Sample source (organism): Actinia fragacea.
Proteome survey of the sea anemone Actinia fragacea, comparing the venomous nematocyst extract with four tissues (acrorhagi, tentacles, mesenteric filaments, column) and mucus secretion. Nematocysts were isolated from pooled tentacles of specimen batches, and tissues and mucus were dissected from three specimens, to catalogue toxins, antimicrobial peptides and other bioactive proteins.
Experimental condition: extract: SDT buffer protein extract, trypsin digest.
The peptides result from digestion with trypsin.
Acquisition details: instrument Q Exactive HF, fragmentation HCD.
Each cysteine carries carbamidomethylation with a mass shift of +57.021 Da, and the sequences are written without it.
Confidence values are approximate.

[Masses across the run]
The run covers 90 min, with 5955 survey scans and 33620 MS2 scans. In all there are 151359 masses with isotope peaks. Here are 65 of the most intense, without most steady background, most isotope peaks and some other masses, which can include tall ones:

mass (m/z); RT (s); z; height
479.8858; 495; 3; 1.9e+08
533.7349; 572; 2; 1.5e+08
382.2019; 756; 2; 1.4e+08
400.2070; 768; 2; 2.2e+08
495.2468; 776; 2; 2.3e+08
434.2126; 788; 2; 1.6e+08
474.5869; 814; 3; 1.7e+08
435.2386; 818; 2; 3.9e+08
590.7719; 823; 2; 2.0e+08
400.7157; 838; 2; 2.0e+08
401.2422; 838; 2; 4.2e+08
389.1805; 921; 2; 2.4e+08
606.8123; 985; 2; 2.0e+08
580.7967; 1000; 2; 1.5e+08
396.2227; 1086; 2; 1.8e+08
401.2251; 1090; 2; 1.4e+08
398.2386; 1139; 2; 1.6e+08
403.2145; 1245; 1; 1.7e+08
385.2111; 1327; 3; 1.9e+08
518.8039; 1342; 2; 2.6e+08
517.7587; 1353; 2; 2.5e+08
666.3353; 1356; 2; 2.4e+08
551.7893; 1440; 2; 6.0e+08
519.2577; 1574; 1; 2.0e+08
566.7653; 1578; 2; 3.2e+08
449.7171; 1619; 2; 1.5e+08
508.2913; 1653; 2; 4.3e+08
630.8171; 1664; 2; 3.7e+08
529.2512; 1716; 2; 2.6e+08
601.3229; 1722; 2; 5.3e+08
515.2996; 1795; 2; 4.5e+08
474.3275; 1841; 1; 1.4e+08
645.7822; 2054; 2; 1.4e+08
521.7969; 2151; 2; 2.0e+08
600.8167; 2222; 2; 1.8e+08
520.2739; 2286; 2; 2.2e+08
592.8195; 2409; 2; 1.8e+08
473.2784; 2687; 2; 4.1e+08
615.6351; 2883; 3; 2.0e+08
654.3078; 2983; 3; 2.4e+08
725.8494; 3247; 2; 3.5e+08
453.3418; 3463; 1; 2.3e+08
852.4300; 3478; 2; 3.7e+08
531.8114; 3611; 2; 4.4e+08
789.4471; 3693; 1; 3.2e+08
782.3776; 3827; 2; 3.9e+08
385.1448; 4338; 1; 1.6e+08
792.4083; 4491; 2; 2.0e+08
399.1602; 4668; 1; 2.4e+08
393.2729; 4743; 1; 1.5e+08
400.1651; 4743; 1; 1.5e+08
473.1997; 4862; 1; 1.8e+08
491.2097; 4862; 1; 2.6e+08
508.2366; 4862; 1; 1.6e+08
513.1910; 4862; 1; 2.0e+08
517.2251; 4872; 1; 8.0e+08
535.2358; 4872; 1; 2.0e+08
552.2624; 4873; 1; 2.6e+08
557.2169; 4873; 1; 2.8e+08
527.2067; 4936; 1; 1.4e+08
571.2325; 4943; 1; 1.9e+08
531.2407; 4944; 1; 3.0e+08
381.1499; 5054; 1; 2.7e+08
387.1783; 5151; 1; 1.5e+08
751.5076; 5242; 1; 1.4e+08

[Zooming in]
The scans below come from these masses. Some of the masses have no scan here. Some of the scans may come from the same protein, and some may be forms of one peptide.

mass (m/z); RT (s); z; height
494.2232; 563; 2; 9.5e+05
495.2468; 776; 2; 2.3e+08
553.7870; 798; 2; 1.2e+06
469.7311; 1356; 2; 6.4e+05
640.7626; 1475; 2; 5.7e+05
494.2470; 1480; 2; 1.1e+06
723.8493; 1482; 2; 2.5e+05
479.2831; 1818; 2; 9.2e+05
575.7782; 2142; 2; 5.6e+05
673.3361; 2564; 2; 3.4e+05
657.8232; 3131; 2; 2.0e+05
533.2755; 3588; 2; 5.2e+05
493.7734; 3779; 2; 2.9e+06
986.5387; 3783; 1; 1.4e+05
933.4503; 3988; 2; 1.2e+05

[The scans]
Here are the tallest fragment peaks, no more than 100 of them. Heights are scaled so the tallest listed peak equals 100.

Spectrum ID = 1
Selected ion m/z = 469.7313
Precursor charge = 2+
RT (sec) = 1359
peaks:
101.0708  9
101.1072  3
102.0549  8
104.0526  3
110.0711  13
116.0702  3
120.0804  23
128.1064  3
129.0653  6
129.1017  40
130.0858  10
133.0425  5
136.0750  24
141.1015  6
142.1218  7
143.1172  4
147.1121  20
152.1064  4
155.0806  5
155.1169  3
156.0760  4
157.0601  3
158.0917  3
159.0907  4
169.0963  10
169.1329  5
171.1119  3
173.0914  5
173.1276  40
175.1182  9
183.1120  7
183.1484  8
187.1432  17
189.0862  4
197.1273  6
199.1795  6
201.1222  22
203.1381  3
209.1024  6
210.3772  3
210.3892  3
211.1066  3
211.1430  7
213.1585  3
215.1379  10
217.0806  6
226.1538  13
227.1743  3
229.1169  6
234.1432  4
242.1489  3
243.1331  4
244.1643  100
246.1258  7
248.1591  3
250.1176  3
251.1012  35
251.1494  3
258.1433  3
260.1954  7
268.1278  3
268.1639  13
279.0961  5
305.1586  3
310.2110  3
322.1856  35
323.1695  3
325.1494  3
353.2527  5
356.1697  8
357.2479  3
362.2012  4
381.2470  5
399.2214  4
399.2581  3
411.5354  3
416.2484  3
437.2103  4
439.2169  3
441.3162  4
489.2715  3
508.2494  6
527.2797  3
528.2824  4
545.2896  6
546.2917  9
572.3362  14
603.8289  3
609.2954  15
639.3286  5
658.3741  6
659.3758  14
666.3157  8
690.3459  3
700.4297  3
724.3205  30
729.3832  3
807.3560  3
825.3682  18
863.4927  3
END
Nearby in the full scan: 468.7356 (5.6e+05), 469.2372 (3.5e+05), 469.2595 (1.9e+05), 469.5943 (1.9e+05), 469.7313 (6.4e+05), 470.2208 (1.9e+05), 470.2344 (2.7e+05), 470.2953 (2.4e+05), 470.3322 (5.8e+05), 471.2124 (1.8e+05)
Candidate sequences:
  LTDTADFR (99%)
From: Uncharacterized protein LOC116286317 (LOC116286317, A0A6P8H7E4, Actinia tenebrosa)
Peak labels:
| m/z | ion |
|---|---|
| 120.08 | F immonium |
| 158.09 | y1-NH3 |
| 175.12 | y1 |
| 187.14 | a2 |
| 197.13 | b2-H2O |
| 215.14 | b2 |
| 305.16 | y2-NH3 |
| 322.19 | y2 |
| 437.21 | y3 |
| 508.25 | y4 |
| 609.30 | y5 |
| 724.32 | y6 |
| 807.36 | y7-H2O |
| 825.37 | y7 |

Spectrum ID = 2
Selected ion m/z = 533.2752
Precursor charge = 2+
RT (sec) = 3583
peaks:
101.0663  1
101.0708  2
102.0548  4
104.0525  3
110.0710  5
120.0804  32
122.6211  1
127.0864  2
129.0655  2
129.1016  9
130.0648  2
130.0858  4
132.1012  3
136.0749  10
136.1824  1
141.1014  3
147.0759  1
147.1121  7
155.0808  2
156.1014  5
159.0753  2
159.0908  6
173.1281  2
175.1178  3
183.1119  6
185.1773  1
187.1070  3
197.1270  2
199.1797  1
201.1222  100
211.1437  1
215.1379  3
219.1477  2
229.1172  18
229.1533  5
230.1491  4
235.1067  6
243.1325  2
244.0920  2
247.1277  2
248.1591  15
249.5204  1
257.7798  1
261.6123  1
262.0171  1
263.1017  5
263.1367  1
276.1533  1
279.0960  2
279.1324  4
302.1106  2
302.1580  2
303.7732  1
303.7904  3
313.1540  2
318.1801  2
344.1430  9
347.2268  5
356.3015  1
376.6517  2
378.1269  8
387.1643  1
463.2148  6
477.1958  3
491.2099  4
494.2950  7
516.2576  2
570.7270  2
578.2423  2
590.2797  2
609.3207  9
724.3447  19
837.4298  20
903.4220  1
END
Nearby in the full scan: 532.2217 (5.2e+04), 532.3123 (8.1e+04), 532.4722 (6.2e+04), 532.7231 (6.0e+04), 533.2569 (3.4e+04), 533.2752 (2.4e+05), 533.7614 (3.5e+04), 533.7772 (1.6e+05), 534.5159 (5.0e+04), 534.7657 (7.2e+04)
Candidate sequences:
  DIIDDFVTK (99%)
From: E3 ubiquitin-protein ligase CHIP (LOC116296290, A0A6P8I617, Actinia tenebrosa)
Peak labels:
| m/z | ion |
|---|---|
| 120.08 | F immonium |
| 129.10 | y1-H2O |
| 130.09 | y1-NH3 |
| 147.11 | y1 |
| 201.12 | a2 |
| 229.12 | b2 |
| 230.15 | y2-H2O |
| 235.11 | int(DF-CO) |
| 248.16 | y2 |
| 263.10 | int(DF) |
| 344.14 | int(IDD) |
| 347.23 | y3 |
| 378.13 | int(DDF) |
| 463.21 | int(DFVT) |
| 477.20 | int(DDFV) |
| 491.21 | int(IDDF) |
| 494.30 | y4 |
| 609.32 | y5 |
| 724.34 | y6 |
| 837.43 | y7 |

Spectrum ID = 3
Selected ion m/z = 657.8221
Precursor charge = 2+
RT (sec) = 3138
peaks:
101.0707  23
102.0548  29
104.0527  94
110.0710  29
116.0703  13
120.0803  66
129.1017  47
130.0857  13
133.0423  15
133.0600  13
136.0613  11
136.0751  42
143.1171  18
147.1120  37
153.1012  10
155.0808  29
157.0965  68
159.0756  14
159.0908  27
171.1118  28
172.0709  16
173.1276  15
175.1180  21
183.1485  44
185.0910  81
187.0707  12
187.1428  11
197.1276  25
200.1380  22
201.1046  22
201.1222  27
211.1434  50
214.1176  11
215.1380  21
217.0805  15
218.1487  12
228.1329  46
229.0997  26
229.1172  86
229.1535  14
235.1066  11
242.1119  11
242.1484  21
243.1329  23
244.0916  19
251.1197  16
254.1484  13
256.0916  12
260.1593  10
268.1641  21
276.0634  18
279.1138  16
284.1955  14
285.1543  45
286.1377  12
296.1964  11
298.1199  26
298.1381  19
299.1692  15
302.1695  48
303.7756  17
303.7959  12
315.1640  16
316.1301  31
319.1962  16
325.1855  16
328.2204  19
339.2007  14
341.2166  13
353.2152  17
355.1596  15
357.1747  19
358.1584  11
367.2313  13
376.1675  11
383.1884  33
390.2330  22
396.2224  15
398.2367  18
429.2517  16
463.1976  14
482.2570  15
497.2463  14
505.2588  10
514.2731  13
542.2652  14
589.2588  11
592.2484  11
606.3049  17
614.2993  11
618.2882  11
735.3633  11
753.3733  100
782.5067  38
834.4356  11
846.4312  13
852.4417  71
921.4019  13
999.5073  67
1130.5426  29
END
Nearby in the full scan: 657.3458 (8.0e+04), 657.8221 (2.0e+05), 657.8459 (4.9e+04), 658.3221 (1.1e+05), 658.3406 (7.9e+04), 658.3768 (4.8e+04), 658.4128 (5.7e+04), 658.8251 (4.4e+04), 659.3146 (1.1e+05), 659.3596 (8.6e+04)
Candidate sequences:
  SPMFVFTDATAK (99%)
From: Hemicentin-2-like (LOC116286844, A0A6P8H9X0, Actinia tenebrosa)
Peak labels:
| m/z | ion |
|---|---|
| 104.05 | M immonium |
| 120.08 | F immonium |
| 129.10 | y1-H2O |
| 130.09 | y1-NH3 |
| 147.11 | y1 |
| 157.10 | a2 |
| 185.09 | b2 |
| 200.14 | y2-H2O |
| 201.12 | y2-NH3 |
| 218.15 | y2 |
| 298.12 | b3-H2O |
| 302.17 | y3-NH3 |
| 316.13 | b3 |
| 319.20 | y3 |
| 376.17 | int(PMF) |
| 390.23 | y4 |
| 463.20 | b4 |
| 505.26 | y5 |
| 606.30 | y6 |
| 614.30 | y11 2+ |
| 735.36 | y7-H2O |
| 753.37 | y7 |
| 834.44 | y8-H2O |
| 852.44 | y8 |
| 999.51 | y9 |
| 1130.54 | y10 |

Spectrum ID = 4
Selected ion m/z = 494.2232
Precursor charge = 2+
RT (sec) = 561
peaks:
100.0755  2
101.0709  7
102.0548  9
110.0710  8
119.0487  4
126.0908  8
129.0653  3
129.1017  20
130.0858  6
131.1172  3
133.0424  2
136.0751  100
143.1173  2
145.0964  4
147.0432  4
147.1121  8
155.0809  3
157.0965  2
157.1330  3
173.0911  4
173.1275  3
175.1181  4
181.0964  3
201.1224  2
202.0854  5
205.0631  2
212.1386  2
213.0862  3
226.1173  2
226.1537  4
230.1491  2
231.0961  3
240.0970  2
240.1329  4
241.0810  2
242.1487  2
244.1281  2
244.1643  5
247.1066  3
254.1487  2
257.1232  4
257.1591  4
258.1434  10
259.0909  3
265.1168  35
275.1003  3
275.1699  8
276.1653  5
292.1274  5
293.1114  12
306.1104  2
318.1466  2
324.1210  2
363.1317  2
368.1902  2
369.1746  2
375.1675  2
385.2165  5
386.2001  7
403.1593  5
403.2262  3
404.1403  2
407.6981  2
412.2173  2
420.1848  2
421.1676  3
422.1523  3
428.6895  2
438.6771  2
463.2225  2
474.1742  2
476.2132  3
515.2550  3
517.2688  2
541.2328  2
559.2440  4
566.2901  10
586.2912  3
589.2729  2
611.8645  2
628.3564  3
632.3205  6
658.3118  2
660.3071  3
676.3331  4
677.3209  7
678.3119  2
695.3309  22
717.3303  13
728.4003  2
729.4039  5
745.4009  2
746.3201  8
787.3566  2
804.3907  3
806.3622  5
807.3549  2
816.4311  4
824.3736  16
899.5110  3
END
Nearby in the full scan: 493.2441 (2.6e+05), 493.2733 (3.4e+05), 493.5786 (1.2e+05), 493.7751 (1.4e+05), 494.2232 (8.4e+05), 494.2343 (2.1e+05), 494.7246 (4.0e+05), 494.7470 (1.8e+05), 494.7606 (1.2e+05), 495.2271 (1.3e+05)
Candidate sequences:
  YEEYQQK (99%)
From: Protein ERGIC-53-like (LOC116302416, A0A6P8ILB3, Actinia tenebrosa)
Peak labels:
| m/z | ion |
|---|---|
| 101.07 | Q immonium |
| 102.05 | E immonium |
| 129.10 | y1-H2O |
| 130.09 | y1-NH3 |
| 136.08 | Y immonium |
| 147.11 | y1 |
| 231.10 | int(EE-CO) |
| 241.08 | int(EE-H2O) |
| 257.12 | int(QQ) |
| 257.16 | y2-H2O |
| 258.14 | y2-NH3 |
| 259.09 | int(EE) |
| 265.12 | a2 |
| 275.10 | b2-H2O |
| 275.17 | y2 |
| 292.13 | int(YQ) |
| 293.11 | b2 |
| 385.22 | y3-H2O |
| 386.20 | y3-NH3 |
| 403.16 | int(EYQ-H2O) |
| 403.23 | y3 |
| 404.14 | b3-H2O |
| 420.18 | int(YQQ) |
| 421.17 | int(EYQ) |
| 422.15 | b3 |
| 566.29 | y4 |
| 677.32 | y5-H2O |
| 678.31 | y5-NH3 |
| 695.33 | y5 |
| 806.36 | y6-H2O |
| 807.35 | y6-NH3 |
| 824.37 | y6 |

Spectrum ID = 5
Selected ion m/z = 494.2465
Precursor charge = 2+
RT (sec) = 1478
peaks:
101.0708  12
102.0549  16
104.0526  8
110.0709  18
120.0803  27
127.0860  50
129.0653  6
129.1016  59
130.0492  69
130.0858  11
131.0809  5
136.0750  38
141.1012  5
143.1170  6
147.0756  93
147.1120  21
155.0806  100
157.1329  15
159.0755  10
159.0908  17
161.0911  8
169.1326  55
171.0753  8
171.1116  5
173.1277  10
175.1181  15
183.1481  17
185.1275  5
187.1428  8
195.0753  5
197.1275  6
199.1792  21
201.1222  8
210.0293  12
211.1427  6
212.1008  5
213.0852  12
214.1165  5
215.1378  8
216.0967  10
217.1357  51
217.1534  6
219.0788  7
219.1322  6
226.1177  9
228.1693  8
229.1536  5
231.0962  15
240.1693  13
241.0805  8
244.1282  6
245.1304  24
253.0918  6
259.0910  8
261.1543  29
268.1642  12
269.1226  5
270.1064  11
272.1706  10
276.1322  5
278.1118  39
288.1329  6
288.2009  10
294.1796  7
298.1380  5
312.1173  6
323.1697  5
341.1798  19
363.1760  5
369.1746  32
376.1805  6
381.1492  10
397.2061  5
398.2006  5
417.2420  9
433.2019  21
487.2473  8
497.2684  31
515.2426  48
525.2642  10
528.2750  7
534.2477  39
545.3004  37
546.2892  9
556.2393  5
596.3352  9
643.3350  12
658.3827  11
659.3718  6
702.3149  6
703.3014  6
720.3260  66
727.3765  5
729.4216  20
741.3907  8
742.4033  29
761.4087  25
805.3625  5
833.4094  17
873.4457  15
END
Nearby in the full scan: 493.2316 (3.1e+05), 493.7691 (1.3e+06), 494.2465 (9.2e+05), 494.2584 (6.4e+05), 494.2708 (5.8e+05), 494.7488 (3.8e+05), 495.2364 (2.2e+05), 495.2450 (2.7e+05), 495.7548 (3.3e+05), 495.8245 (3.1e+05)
Candidate sequences:
  GPIWTGDNK (99%)
From: Neutral alpha-glucosidase AB (LOC116288965, A0A6P8HGI2, Actinia tenebrosa)
Peak labels:
| m/z | ion |
|---|---|
| 127.09 | a2 |
| 129.10 | y1-H2O |
| 130.09 | y1-NH3 |
| 147.11 | y1 |
| 155.08 | b2 |
| 159.09 | W immonium |
| 240.17 | a3 |
| 244.13 | y2-NH3 |
| 261.15 | y2 |
| 268.16 | b3 |
| 376.18 | y3 |
| 433.20 | y4 |
| 534.25 | y5 |
| 702.31 | y6-H2O |
| 703.30 | y6-NH3 |
| 720.33 | y6 |
| 833.41 | y7 |

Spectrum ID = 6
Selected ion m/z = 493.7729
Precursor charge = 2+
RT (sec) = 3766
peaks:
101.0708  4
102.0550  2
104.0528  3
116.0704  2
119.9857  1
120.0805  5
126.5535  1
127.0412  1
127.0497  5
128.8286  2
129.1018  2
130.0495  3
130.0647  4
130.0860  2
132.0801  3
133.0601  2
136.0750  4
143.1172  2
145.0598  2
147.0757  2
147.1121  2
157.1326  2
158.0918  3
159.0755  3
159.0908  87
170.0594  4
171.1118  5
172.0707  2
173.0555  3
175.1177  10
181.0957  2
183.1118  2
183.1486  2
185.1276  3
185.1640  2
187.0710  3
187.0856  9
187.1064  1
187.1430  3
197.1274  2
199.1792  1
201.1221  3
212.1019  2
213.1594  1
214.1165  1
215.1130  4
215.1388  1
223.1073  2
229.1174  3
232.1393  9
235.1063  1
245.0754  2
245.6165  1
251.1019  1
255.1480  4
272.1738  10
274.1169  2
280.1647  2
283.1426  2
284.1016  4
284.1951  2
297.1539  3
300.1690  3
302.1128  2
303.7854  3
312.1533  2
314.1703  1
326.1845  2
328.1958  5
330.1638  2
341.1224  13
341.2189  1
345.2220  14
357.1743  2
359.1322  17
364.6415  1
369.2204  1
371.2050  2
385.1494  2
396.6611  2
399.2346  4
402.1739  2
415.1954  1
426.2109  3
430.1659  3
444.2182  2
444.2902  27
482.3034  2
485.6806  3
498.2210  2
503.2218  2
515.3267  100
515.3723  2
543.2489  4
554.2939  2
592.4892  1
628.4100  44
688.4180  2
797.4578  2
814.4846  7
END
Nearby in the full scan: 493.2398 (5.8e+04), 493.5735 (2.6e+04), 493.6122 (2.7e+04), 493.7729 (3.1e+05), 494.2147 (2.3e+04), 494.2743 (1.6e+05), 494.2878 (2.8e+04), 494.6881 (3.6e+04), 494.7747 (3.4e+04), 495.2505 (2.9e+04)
Candidate sequences:
  GDWLAVIGR (99%)
From: Uncharacterized protein LOC116286317 (LOC116286317, A0A6P8H7E4, Actinia tenebrosa)
Peak labels:
| m/z | ion |
|---|---|
| 143.12 | int(AV-CO) |
| 145.06 | a2 |
| 157.13 | int(LA-CO) |
| 158.09 | y1-NH3 |
| 159.09 | W immonium |
| 171.11 | int(AV) |
| 173.06 | b2 |
| 175.12 | y1 |
| 185.13 | int(LA) |
| 185.16 | int(VI-CO) |
| 213.16 | int(VI) |
| 215.11 | y2-NH3 |
| 232.14 | y2 |
| 272.17 | int(WL-CO) |
| 274.12 | int(DW-CO) |
| 284.20 | int(LAV) |
| 300.17 | int(WL) |
| 302.11 | int(DW) |
| 328.20 | y3-NH3 |
| 341.12 | b3-H2O |
| 341.22 | int(AVIG) |
| 345.22 | y3 |
| 359.13 | b3 |
| 371.21 | int(WLA) |
| 399.23 | y7-NH3 2+ |
| 415.20 | int(DWL) |
| 444.29 | y4 |
| 515.33 | y5 |
| 543.25 | b5 |
| 628.41 | y6 |
| 797.46 | y7-NH3 |
| 814.48 | y7 |

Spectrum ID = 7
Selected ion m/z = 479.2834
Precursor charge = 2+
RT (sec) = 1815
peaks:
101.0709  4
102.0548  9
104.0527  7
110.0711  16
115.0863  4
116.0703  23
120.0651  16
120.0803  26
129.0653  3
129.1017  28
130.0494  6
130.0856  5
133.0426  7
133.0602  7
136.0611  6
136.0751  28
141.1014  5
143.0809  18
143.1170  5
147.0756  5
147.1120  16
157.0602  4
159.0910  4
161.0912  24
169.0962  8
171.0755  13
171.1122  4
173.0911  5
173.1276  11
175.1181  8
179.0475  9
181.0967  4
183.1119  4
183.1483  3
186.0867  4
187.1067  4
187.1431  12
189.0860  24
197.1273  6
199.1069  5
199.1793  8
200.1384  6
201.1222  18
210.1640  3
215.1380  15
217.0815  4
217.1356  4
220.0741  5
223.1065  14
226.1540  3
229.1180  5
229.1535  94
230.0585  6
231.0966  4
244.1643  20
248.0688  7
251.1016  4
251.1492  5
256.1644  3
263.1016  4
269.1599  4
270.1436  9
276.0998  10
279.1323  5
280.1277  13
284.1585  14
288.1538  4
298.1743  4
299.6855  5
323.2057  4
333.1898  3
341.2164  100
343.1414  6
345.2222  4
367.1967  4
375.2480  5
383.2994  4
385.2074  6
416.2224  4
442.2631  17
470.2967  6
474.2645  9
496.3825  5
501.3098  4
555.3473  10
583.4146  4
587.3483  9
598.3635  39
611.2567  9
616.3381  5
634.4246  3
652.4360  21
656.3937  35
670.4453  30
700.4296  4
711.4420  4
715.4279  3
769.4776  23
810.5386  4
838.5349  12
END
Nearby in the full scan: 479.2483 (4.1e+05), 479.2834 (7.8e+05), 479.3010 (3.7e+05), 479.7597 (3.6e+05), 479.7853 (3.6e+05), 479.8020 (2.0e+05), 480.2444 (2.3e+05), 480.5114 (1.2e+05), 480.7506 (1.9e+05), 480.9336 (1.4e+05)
Candidate sequences:
  STLTLTPPK (99%)
From: Protein ERGIC-53-like (LOC116302416, A0A6P8ILB3, Actinia tenebrosa)
Peak labels:
| m/z | ion |
|---|---|
| 129.10 | y1-H2O |
| 130.09 | y1-NH3 |
| 147.11 | y1 |
| 161.09 | a2 |
| 171.08 | b2-H2O |
| 189.09 | b2 |
| 226.15 | y2-H2O |
| 244.16 | y2 |
| 284.16 | b3-H2O |
| 323.21 | y3-H2O |
| 341.22 | y3 |
| 385.21 | b4-H2O |
| 442.26 | y4 |
| 555.35 | y5 |
| 656.39 | y6 |
| 769.48 | y7 |

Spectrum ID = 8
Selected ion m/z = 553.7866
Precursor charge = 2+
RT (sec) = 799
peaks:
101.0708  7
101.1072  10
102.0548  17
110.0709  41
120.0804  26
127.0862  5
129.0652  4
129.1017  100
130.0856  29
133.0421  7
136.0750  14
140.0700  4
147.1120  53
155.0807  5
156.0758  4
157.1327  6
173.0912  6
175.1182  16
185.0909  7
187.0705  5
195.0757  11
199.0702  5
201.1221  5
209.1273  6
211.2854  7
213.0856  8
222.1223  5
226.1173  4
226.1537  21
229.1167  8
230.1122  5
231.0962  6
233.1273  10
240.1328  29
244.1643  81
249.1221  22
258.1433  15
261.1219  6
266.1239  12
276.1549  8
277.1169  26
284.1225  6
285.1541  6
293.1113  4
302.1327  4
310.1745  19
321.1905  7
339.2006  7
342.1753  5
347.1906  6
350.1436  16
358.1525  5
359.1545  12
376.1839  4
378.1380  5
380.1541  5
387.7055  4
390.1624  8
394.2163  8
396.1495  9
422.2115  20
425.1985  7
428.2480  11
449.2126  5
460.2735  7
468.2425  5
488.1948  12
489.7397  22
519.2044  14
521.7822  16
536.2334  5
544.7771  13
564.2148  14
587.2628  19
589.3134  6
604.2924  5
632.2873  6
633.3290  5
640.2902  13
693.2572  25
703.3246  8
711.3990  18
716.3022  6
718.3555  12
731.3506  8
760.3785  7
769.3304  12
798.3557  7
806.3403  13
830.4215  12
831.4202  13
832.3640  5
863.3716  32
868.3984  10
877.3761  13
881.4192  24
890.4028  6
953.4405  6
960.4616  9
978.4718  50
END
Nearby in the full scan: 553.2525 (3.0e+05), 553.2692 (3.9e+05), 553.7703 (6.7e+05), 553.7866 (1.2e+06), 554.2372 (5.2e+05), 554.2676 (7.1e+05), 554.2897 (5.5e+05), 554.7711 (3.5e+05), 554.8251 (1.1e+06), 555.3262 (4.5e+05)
Candidate sequences:
  KPYEELAEK (99%)
From: Hemicentin-2-like (LOC116286844, A0A6P8H9X0, Actinia tenebrosa)
Peak labels:
| m/z | ion |
|---|---|
| 101.11 | a1 |
| 102.05 | E immonium |
| 129.10 | y1-H2O |
| 130.09 | y1-NH3 |
| 136.08 | Y immonium |
| 147.11 | y1 |
| 209.13 | b2-NH3 |
| 226.15 | b2 |
| 258.14 | y2-H2O |
| 276.15 | y2 |
| 347.19 | y3 |
| 390.16 | int(PYE) |
| 460.27 | y4 |
| 489.74 | y8 2+ |
| 519.20 | int(PYEE) |
| 544.78 | p-H2O 2+ |
| 589.31 | y5 |
| 632.29 | int(PYEEL) |
| 703.32 | int(PYEELA) |
| 718.36 | y6 |
| 760.38 | b6 |
| 831.42 | b7 |
| 881.42 | y7 |
| 960.46 | b8 |
| 978.47 | y8 |

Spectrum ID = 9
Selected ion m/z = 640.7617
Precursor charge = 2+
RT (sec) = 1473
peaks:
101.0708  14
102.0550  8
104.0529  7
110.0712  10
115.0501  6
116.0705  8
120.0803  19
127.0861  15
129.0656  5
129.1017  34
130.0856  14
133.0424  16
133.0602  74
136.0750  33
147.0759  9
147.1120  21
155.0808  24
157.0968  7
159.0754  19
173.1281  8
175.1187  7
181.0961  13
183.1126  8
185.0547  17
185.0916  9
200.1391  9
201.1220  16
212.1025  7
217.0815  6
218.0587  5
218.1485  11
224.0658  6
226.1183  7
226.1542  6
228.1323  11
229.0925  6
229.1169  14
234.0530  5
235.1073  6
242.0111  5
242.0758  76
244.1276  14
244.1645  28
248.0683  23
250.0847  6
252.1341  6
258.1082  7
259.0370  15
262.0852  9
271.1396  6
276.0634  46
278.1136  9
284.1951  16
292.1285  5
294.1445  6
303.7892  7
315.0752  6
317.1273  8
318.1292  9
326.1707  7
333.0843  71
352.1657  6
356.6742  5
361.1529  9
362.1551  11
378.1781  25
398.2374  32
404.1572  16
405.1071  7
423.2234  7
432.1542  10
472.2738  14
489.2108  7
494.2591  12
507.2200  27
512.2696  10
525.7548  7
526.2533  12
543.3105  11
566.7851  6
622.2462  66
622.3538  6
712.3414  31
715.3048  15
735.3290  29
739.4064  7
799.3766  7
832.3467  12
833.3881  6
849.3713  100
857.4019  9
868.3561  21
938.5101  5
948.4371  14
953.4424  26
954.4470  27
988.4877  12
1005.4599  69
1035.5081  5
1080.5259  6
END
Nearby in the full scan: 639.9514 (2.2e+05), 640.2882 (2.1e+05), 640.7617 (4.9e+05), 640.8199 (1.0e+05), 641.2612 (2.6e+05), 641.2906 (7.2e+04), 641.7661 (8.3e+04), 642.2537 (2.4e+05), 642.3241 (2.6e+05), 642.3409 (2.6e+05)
Candidate sequences:
  DCGVNIDECAK (75%)
Peak labels:
| m/z | ion |
|---|---|
| 102.06 | E immonium |
| 129.10 | y1-H2O |
| 130.09 | y1-NH3 |
| 133.04 | C(cam) immonium |
| 147.11 | y1 |
| 200.14 | y2-H2O |
| 201.12 | y2-NH3 |
| 218.15 | y2 |
| 248.07 | a2 |
| 271.14 | int(GVN) |
| 276.06 | b2 |
| 315.08 | b3-H2O |
| 317.13 | int(CGV) |
| 333.08 | b3 |
| 361.15 | y3-NH3 |
| 378.18 | y3 |
| 404.16 | a4 |
| 405.11 | int(DEC) |
| 432.15 | b4 |
| 489.21 | y4-H2O |
| 507.22 | y4 |
| 622.25 | y5 |
| 735.33 | y6 |
| 832.35 | y7-NH3 |
| 849.37 | y7 |
| 948.44 | y8 |
| 1005.46 | y9 |

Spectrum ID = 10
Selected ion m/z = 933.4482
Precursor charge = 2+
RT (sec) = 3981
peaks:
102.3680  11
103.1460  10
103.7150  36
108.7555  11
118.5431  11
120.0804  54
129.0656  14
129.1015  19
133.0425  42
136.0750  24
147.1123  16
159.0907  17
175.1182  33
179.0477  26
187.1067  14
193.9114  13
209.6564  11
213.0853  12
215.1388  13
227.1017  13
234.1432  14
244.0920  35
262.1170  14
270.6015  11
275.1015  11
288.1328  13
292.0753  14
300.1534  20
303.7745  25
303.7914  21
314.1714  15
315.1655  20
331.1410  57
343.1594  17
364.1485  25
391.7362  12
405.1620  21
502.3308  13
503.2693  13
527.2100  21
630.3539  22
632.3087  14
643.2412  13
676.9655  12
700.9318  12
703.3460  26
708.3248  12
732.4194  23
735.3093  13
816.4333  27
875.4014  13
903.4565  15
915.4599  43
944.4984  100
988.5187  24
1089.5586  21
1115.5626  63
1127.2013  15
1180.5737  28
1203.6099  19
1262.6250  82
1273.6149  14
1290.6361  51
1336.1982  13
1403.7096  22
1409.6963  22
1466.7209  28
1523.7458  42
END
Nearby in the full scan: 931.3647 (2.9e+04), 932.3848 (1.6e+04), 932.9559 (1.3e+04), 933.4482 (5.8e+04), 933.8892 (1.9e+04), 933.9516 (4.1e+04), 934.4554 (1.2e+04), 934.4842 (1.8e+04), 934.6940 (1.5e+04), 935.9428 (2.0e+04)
Candidate sequences:
  GADVGGFFGNPDTELLTR (99%)
From: Neutral alpha-glucosidase AB (LOC116288965, A0A6P8HGI2, Actinia tenebrosa)
Peak labels:
| m/z | ion |
|---|---|
| 120.08 | F immonium |
| 129.07 | b2 |
| 175.12 | y1 |
| 244.09 | b3 |
| 262.12 | int(GGF) |
| 315.17 | a4 |
| 343.16 | b4 |
| 502.33 | y4 |
| 732.42 | y6 |
| 944.50 | y8 |
| 1115.56 | y10 |
| 1262.63 | y11 |
| 1409.70 | y12 |
| 1466.72 | y13 |
| 1523.75 | y14 |

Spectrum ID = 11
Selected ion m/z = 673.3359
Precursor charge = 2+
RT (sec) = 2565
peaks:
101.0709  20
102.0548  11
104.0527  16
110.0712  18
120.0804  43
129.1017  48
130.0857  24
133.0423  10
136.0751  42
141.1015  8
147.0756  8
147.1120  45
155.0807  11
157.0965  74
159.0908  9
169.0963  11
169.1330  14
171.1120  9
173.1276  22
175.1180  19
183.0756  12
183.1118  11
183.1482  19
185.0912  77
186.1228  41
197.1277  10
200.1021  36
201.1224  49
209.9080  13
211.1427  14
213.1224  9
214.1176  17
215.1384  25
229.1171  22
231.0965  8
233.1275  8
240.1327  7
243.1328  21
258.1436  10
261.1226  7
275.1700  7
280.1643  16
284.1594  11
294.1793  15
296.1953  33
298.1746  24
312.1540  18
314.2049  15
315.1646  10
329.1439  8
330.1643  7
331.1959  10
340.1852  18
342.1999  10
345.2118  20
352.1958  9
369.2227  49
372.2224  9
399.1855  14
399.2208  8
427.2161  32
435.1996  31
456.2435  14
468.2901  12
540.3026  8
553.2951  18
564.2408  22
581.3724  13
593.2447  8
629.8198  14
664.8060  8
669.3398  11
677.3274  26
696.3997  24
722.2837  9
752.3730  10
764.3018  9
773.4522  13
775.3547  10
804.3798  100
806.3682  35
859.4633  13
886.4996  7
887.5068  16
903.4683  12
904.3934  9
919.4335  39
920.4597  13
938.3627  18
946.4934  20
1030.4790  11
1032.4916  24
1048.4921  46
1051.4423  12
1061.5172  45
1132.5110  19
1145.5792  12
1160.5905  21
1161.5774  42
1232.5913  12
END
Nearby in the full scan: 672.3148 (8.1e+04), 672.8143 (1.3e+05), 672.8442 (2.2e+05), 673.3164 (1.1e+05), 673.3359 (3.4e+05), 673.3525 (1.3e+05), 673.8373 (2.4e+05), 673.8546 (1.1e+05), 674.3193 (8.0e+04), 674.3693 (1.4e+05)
Candidate sequences:
  SPLELEIECQK (99%)
From: Uncharacterized protein LOC116306647 (LOC116306647, A0A6P8J529, Actinia tenebrosa)
Peak labels:
| m/z | ion |
|---|---|
| 101.07 | Q immonium |
| 102.05 | E immonium |
| 129.10 | y1-H2O |
| 130.09 | y1-NH3 |
| 133.04 | C(cam) immonium |
| 147.11 | y1 |
| 157.10 | a2 |
| 185.09 | b2 |
| 258.14 | y2-NH3 |
| 275.17 | y2 |
| 280.16 | b3-H2O |
| 298.17 | b3 |
| 330.16 | y5-H2O 2+ |
| 340.19 | int(PLE) |
| 399.22 | a4 |
| 427.22 | b4 |
| 435.20 | y3 |
| 540.30 | b5 |
| 564.24 | y4 |
| 629.82 | y10 2+ |
| 669.34 | b6 |
| 677.33 | y5 |
| 806.37 | y6 |
| 1030.48 | y8-H2O |
| 1048.49 | y8 |
| 1161.58 | y9 |

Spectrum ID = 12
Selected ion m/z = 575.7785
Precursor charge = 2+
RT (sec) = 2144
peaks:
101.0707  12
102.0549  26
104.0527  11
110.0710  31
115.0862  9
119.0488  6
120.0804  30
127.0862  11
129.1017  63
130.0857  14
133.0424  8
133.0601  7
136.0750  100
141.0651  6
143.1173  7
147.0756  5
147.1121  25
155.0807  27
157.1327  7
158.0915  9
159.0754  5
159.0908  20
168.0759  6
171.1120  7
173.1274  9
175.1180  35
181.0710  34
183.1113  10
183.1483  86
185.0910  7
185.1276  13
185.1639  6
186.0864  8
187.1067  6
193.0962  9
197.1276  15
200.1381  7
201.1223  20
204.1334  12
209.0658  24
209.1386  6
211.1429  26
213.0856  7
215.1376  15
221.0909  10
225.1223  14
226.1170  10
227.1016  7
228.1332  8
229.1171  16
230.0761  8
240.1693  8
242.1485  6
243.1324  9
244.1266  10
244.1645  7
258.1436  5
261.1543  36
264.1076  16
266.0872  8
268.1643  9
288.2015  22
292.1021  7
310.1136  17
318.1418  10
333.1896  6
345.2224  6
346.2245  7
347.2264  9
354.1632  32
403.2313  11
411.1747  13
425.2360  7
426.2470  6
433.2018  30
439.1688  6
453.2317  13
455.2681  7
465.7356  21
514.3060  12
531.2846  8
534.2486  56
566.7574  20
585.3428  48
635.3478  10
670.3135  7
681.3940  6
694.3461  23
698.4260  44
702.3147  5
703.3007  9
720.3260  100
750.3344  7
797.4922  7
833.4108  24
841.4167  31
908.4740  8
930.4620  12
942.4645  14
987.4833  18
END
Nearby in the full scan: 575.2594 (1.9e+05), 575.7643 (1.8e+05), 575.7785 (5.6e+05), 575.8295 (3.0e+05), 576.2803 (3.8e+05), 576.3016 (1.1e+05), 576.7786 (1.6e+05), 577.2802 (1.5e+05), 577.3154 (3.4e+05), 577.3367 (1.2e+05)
Compared with scan 5, the neutral mass is about 163.06 Da heavier. Shared peaks include scan 5's y1, y2, y4, y5, y6 and y7. Moved by the same mass: that scan's b2 to 318.14 (b3 here).
Candidate sequences:
  YGPIWTGDNK (99%)
From: Neutral alpha-glucosidase AB (LOC116288965, A0A6P8HGI2, Actinia tenebrosa)
Peak labels:
| m/z | ion |
|---|---|
| 129.10 | y1-H2O |
| 130.09 | y1-NH3 |
| 136.08 | Y immonium |
| 147.11 | y1 |
| 159.09 | W immonium |
| 193.10 | a2 |
| 221.09 | b2 |
| 244.13 | y2-NH3 |
| 261.15 | y2 |
| 268.16 | int(GPI) |
| 318.14 | b3 |
| 433.20 | y4 |
| 465.74 | y8 2+ |
| 534.25 | y5 |
| 670.31 | int(PIWTGD) |
| 702.31 | y6-H2O |
| 703.30 | y6-NH3 |
| 720.33 | y6 |
| 833.41 | y7 |
| 930.46 | y8 |
| 987.48 | y9 |

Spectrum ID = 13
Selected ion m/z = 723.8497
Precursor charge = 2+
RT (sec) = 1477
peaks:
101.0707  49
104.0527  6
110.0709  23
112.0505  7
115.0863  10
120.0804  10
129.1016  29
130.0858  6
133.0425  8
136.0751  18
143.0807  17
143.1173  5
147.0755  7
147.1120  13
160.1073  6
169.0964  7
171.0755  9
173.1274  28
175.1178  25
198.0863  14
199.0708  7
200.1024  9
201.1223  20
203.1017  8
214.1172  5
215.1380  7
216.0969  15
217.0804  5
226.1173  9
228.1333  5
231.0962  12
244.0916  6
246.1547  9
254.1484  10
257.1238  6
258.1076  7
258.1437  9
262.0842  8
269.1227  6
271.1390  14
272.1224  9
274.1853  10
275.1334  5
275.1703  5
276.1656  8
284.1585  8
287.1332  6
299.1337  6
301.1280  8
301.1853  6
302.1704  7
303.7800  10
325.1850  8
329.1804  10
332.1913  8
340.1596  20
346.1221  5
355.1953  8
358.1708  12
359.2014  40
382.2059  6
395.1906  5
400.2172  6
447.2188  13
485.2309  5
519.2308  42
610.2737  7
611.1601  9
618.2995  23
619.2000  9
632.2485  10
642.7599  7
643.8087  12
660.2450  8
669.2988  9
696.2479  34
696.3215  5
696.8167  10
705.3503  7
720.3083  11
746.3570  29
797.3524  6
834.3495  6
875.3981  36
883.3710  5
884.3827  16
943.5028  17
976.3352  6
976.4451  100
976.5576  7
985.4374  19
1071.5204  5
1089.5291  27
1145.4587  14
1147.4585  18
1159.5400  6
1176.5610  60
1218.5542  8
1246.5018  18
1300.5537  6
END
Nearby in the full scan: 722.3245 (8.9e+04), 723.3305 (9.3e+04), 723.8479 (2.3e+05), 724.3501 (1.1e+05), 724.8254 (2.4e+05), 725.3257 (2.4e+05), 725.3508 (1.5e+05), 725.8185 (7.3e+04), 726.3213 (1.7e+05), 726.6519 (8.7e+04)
Candidate sequences:
  AAQSLTEQVCPSR (99%)
From: Uncharacterized protein LOC116286317 (LOC116286317, A0A6P8H7E4, Actinia tenebrosa)
Peak labels:
| m/z | ion |
|---|---|
| 101.07 | Q immonium |
| 115.09 | a2 |
| 133.04 | C(cam) immonium |
| 143.08 | b2 |
| 175.12 | y1 |
| 269.12 | int(AQS-H2O) |
| 271.14 | b3 |
| 284.16 | int(SLT-H2O) |
| 287.13 | int(AQS) |
| 302.17 | int(SLT) |
| 329.18 | int(QSL) |
| 340.16 | b4-H2O |
| 358.17 | b4 |
| 359.20 | y3 |
| 400.22 | int(AQSL) |
| 519.23 | y4 |
| 618.30 | y5 |
| 643.81 | y11-H2O 2+ |
| 746.36 | y6 |
| 875.40 | y7 |
| 976.45 | y8 |
| 1071.52 | y9-H2O |
| 1089.53 | y9 |
| 1159.54 | y10-NH3 |
| 1176.56 | y10 |

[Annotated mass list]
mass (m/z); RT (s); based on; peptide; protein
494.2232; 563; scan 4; YEEYQQK; Protein ERGIC-53-like (A0A6P8ILB3)
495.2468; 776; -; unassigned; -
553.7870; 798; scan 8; KPYEELAEK; Hemicentin-2-like (A0A6P8H9X0)
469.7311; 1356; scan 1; LTDTADFR; Uncharacterized protein LOC116286317 (A0A6P8H7E4)
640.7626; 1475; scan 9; DCGVNIDECAK (uncertain); -
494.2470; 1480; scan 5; GPIWTGDNK; Neutral alpha-glucosidase AB (A0A6P8HGI2)
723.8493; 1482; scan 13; AAQSLTEQVCPSR; Uncharacterized protein LOC116286317 (A0A6P8H7E4)
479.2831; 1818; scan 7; STLTLTPPK; Protein ERGIC-53-like (A0A6P8ILB3)
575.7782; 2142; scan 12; YGPIWTGDNK; Neutral alpha-glucosidase AB (A0A6P8HGI2)
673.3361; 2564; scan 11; SPLELEIECQK; Uncharacterized protein LOC116306647 (A0A6P8J529)
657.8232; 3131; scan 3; SPMFVFTDATAK; Hemicentin-2-like (A0A6P8H9X0)
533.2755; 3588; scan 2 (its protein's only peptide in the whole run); DIIDDFVTK; E3 ubiquitin-protein ligase CHIP (A0A6P8I617) (rests on one peptide)
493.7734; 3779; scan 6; GDWLAVIGR; Uncharacterized protein LOC116286317 (A0A6P8H7E4)
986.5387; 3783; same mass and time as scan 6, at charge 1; GDWLAVIGR; Uncharacterized protein LOC116286317 (A0A6P8H7E4)
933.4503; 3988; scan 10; GADVGGFFGNPDTELLTR; Neutral alpha-glucosidase AB (A0A6P8HGI2)

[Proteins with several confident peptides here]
- Scans 1, 6 and 13: 3 peptides of Uncharacterized protein LOC116286317 (LOC116286317, A0A6P8H7E4, Actinia tenebrosa). These scans cover residues 234-242, 309-316 and 351-363 of its 521 residues.
- Scans 3 and 8: 2 peptides of Hemicentin-2-like (LOC116286844, A0A6P8H9X0, Actinia tenebrosa). These scans cover residues 196-207 and 243-251 of its 601 residues.
- Scans 4 and 7: 2 peptides of Protein ERGIC-53-like (LOC116302416, A0A6P8ILB3, Actinia tenebrosa). These scans cover residues 249-257 and 278-284 of its 490 residues.
- Scans 5, 10 and 12: 3 peptides of Neutral alpha-glucosidase AB (LOC116288965, A0A6P8HGI2, Actinia tenebrosa). These scans cover residues 450-459 and 484-501 of its 783 residues.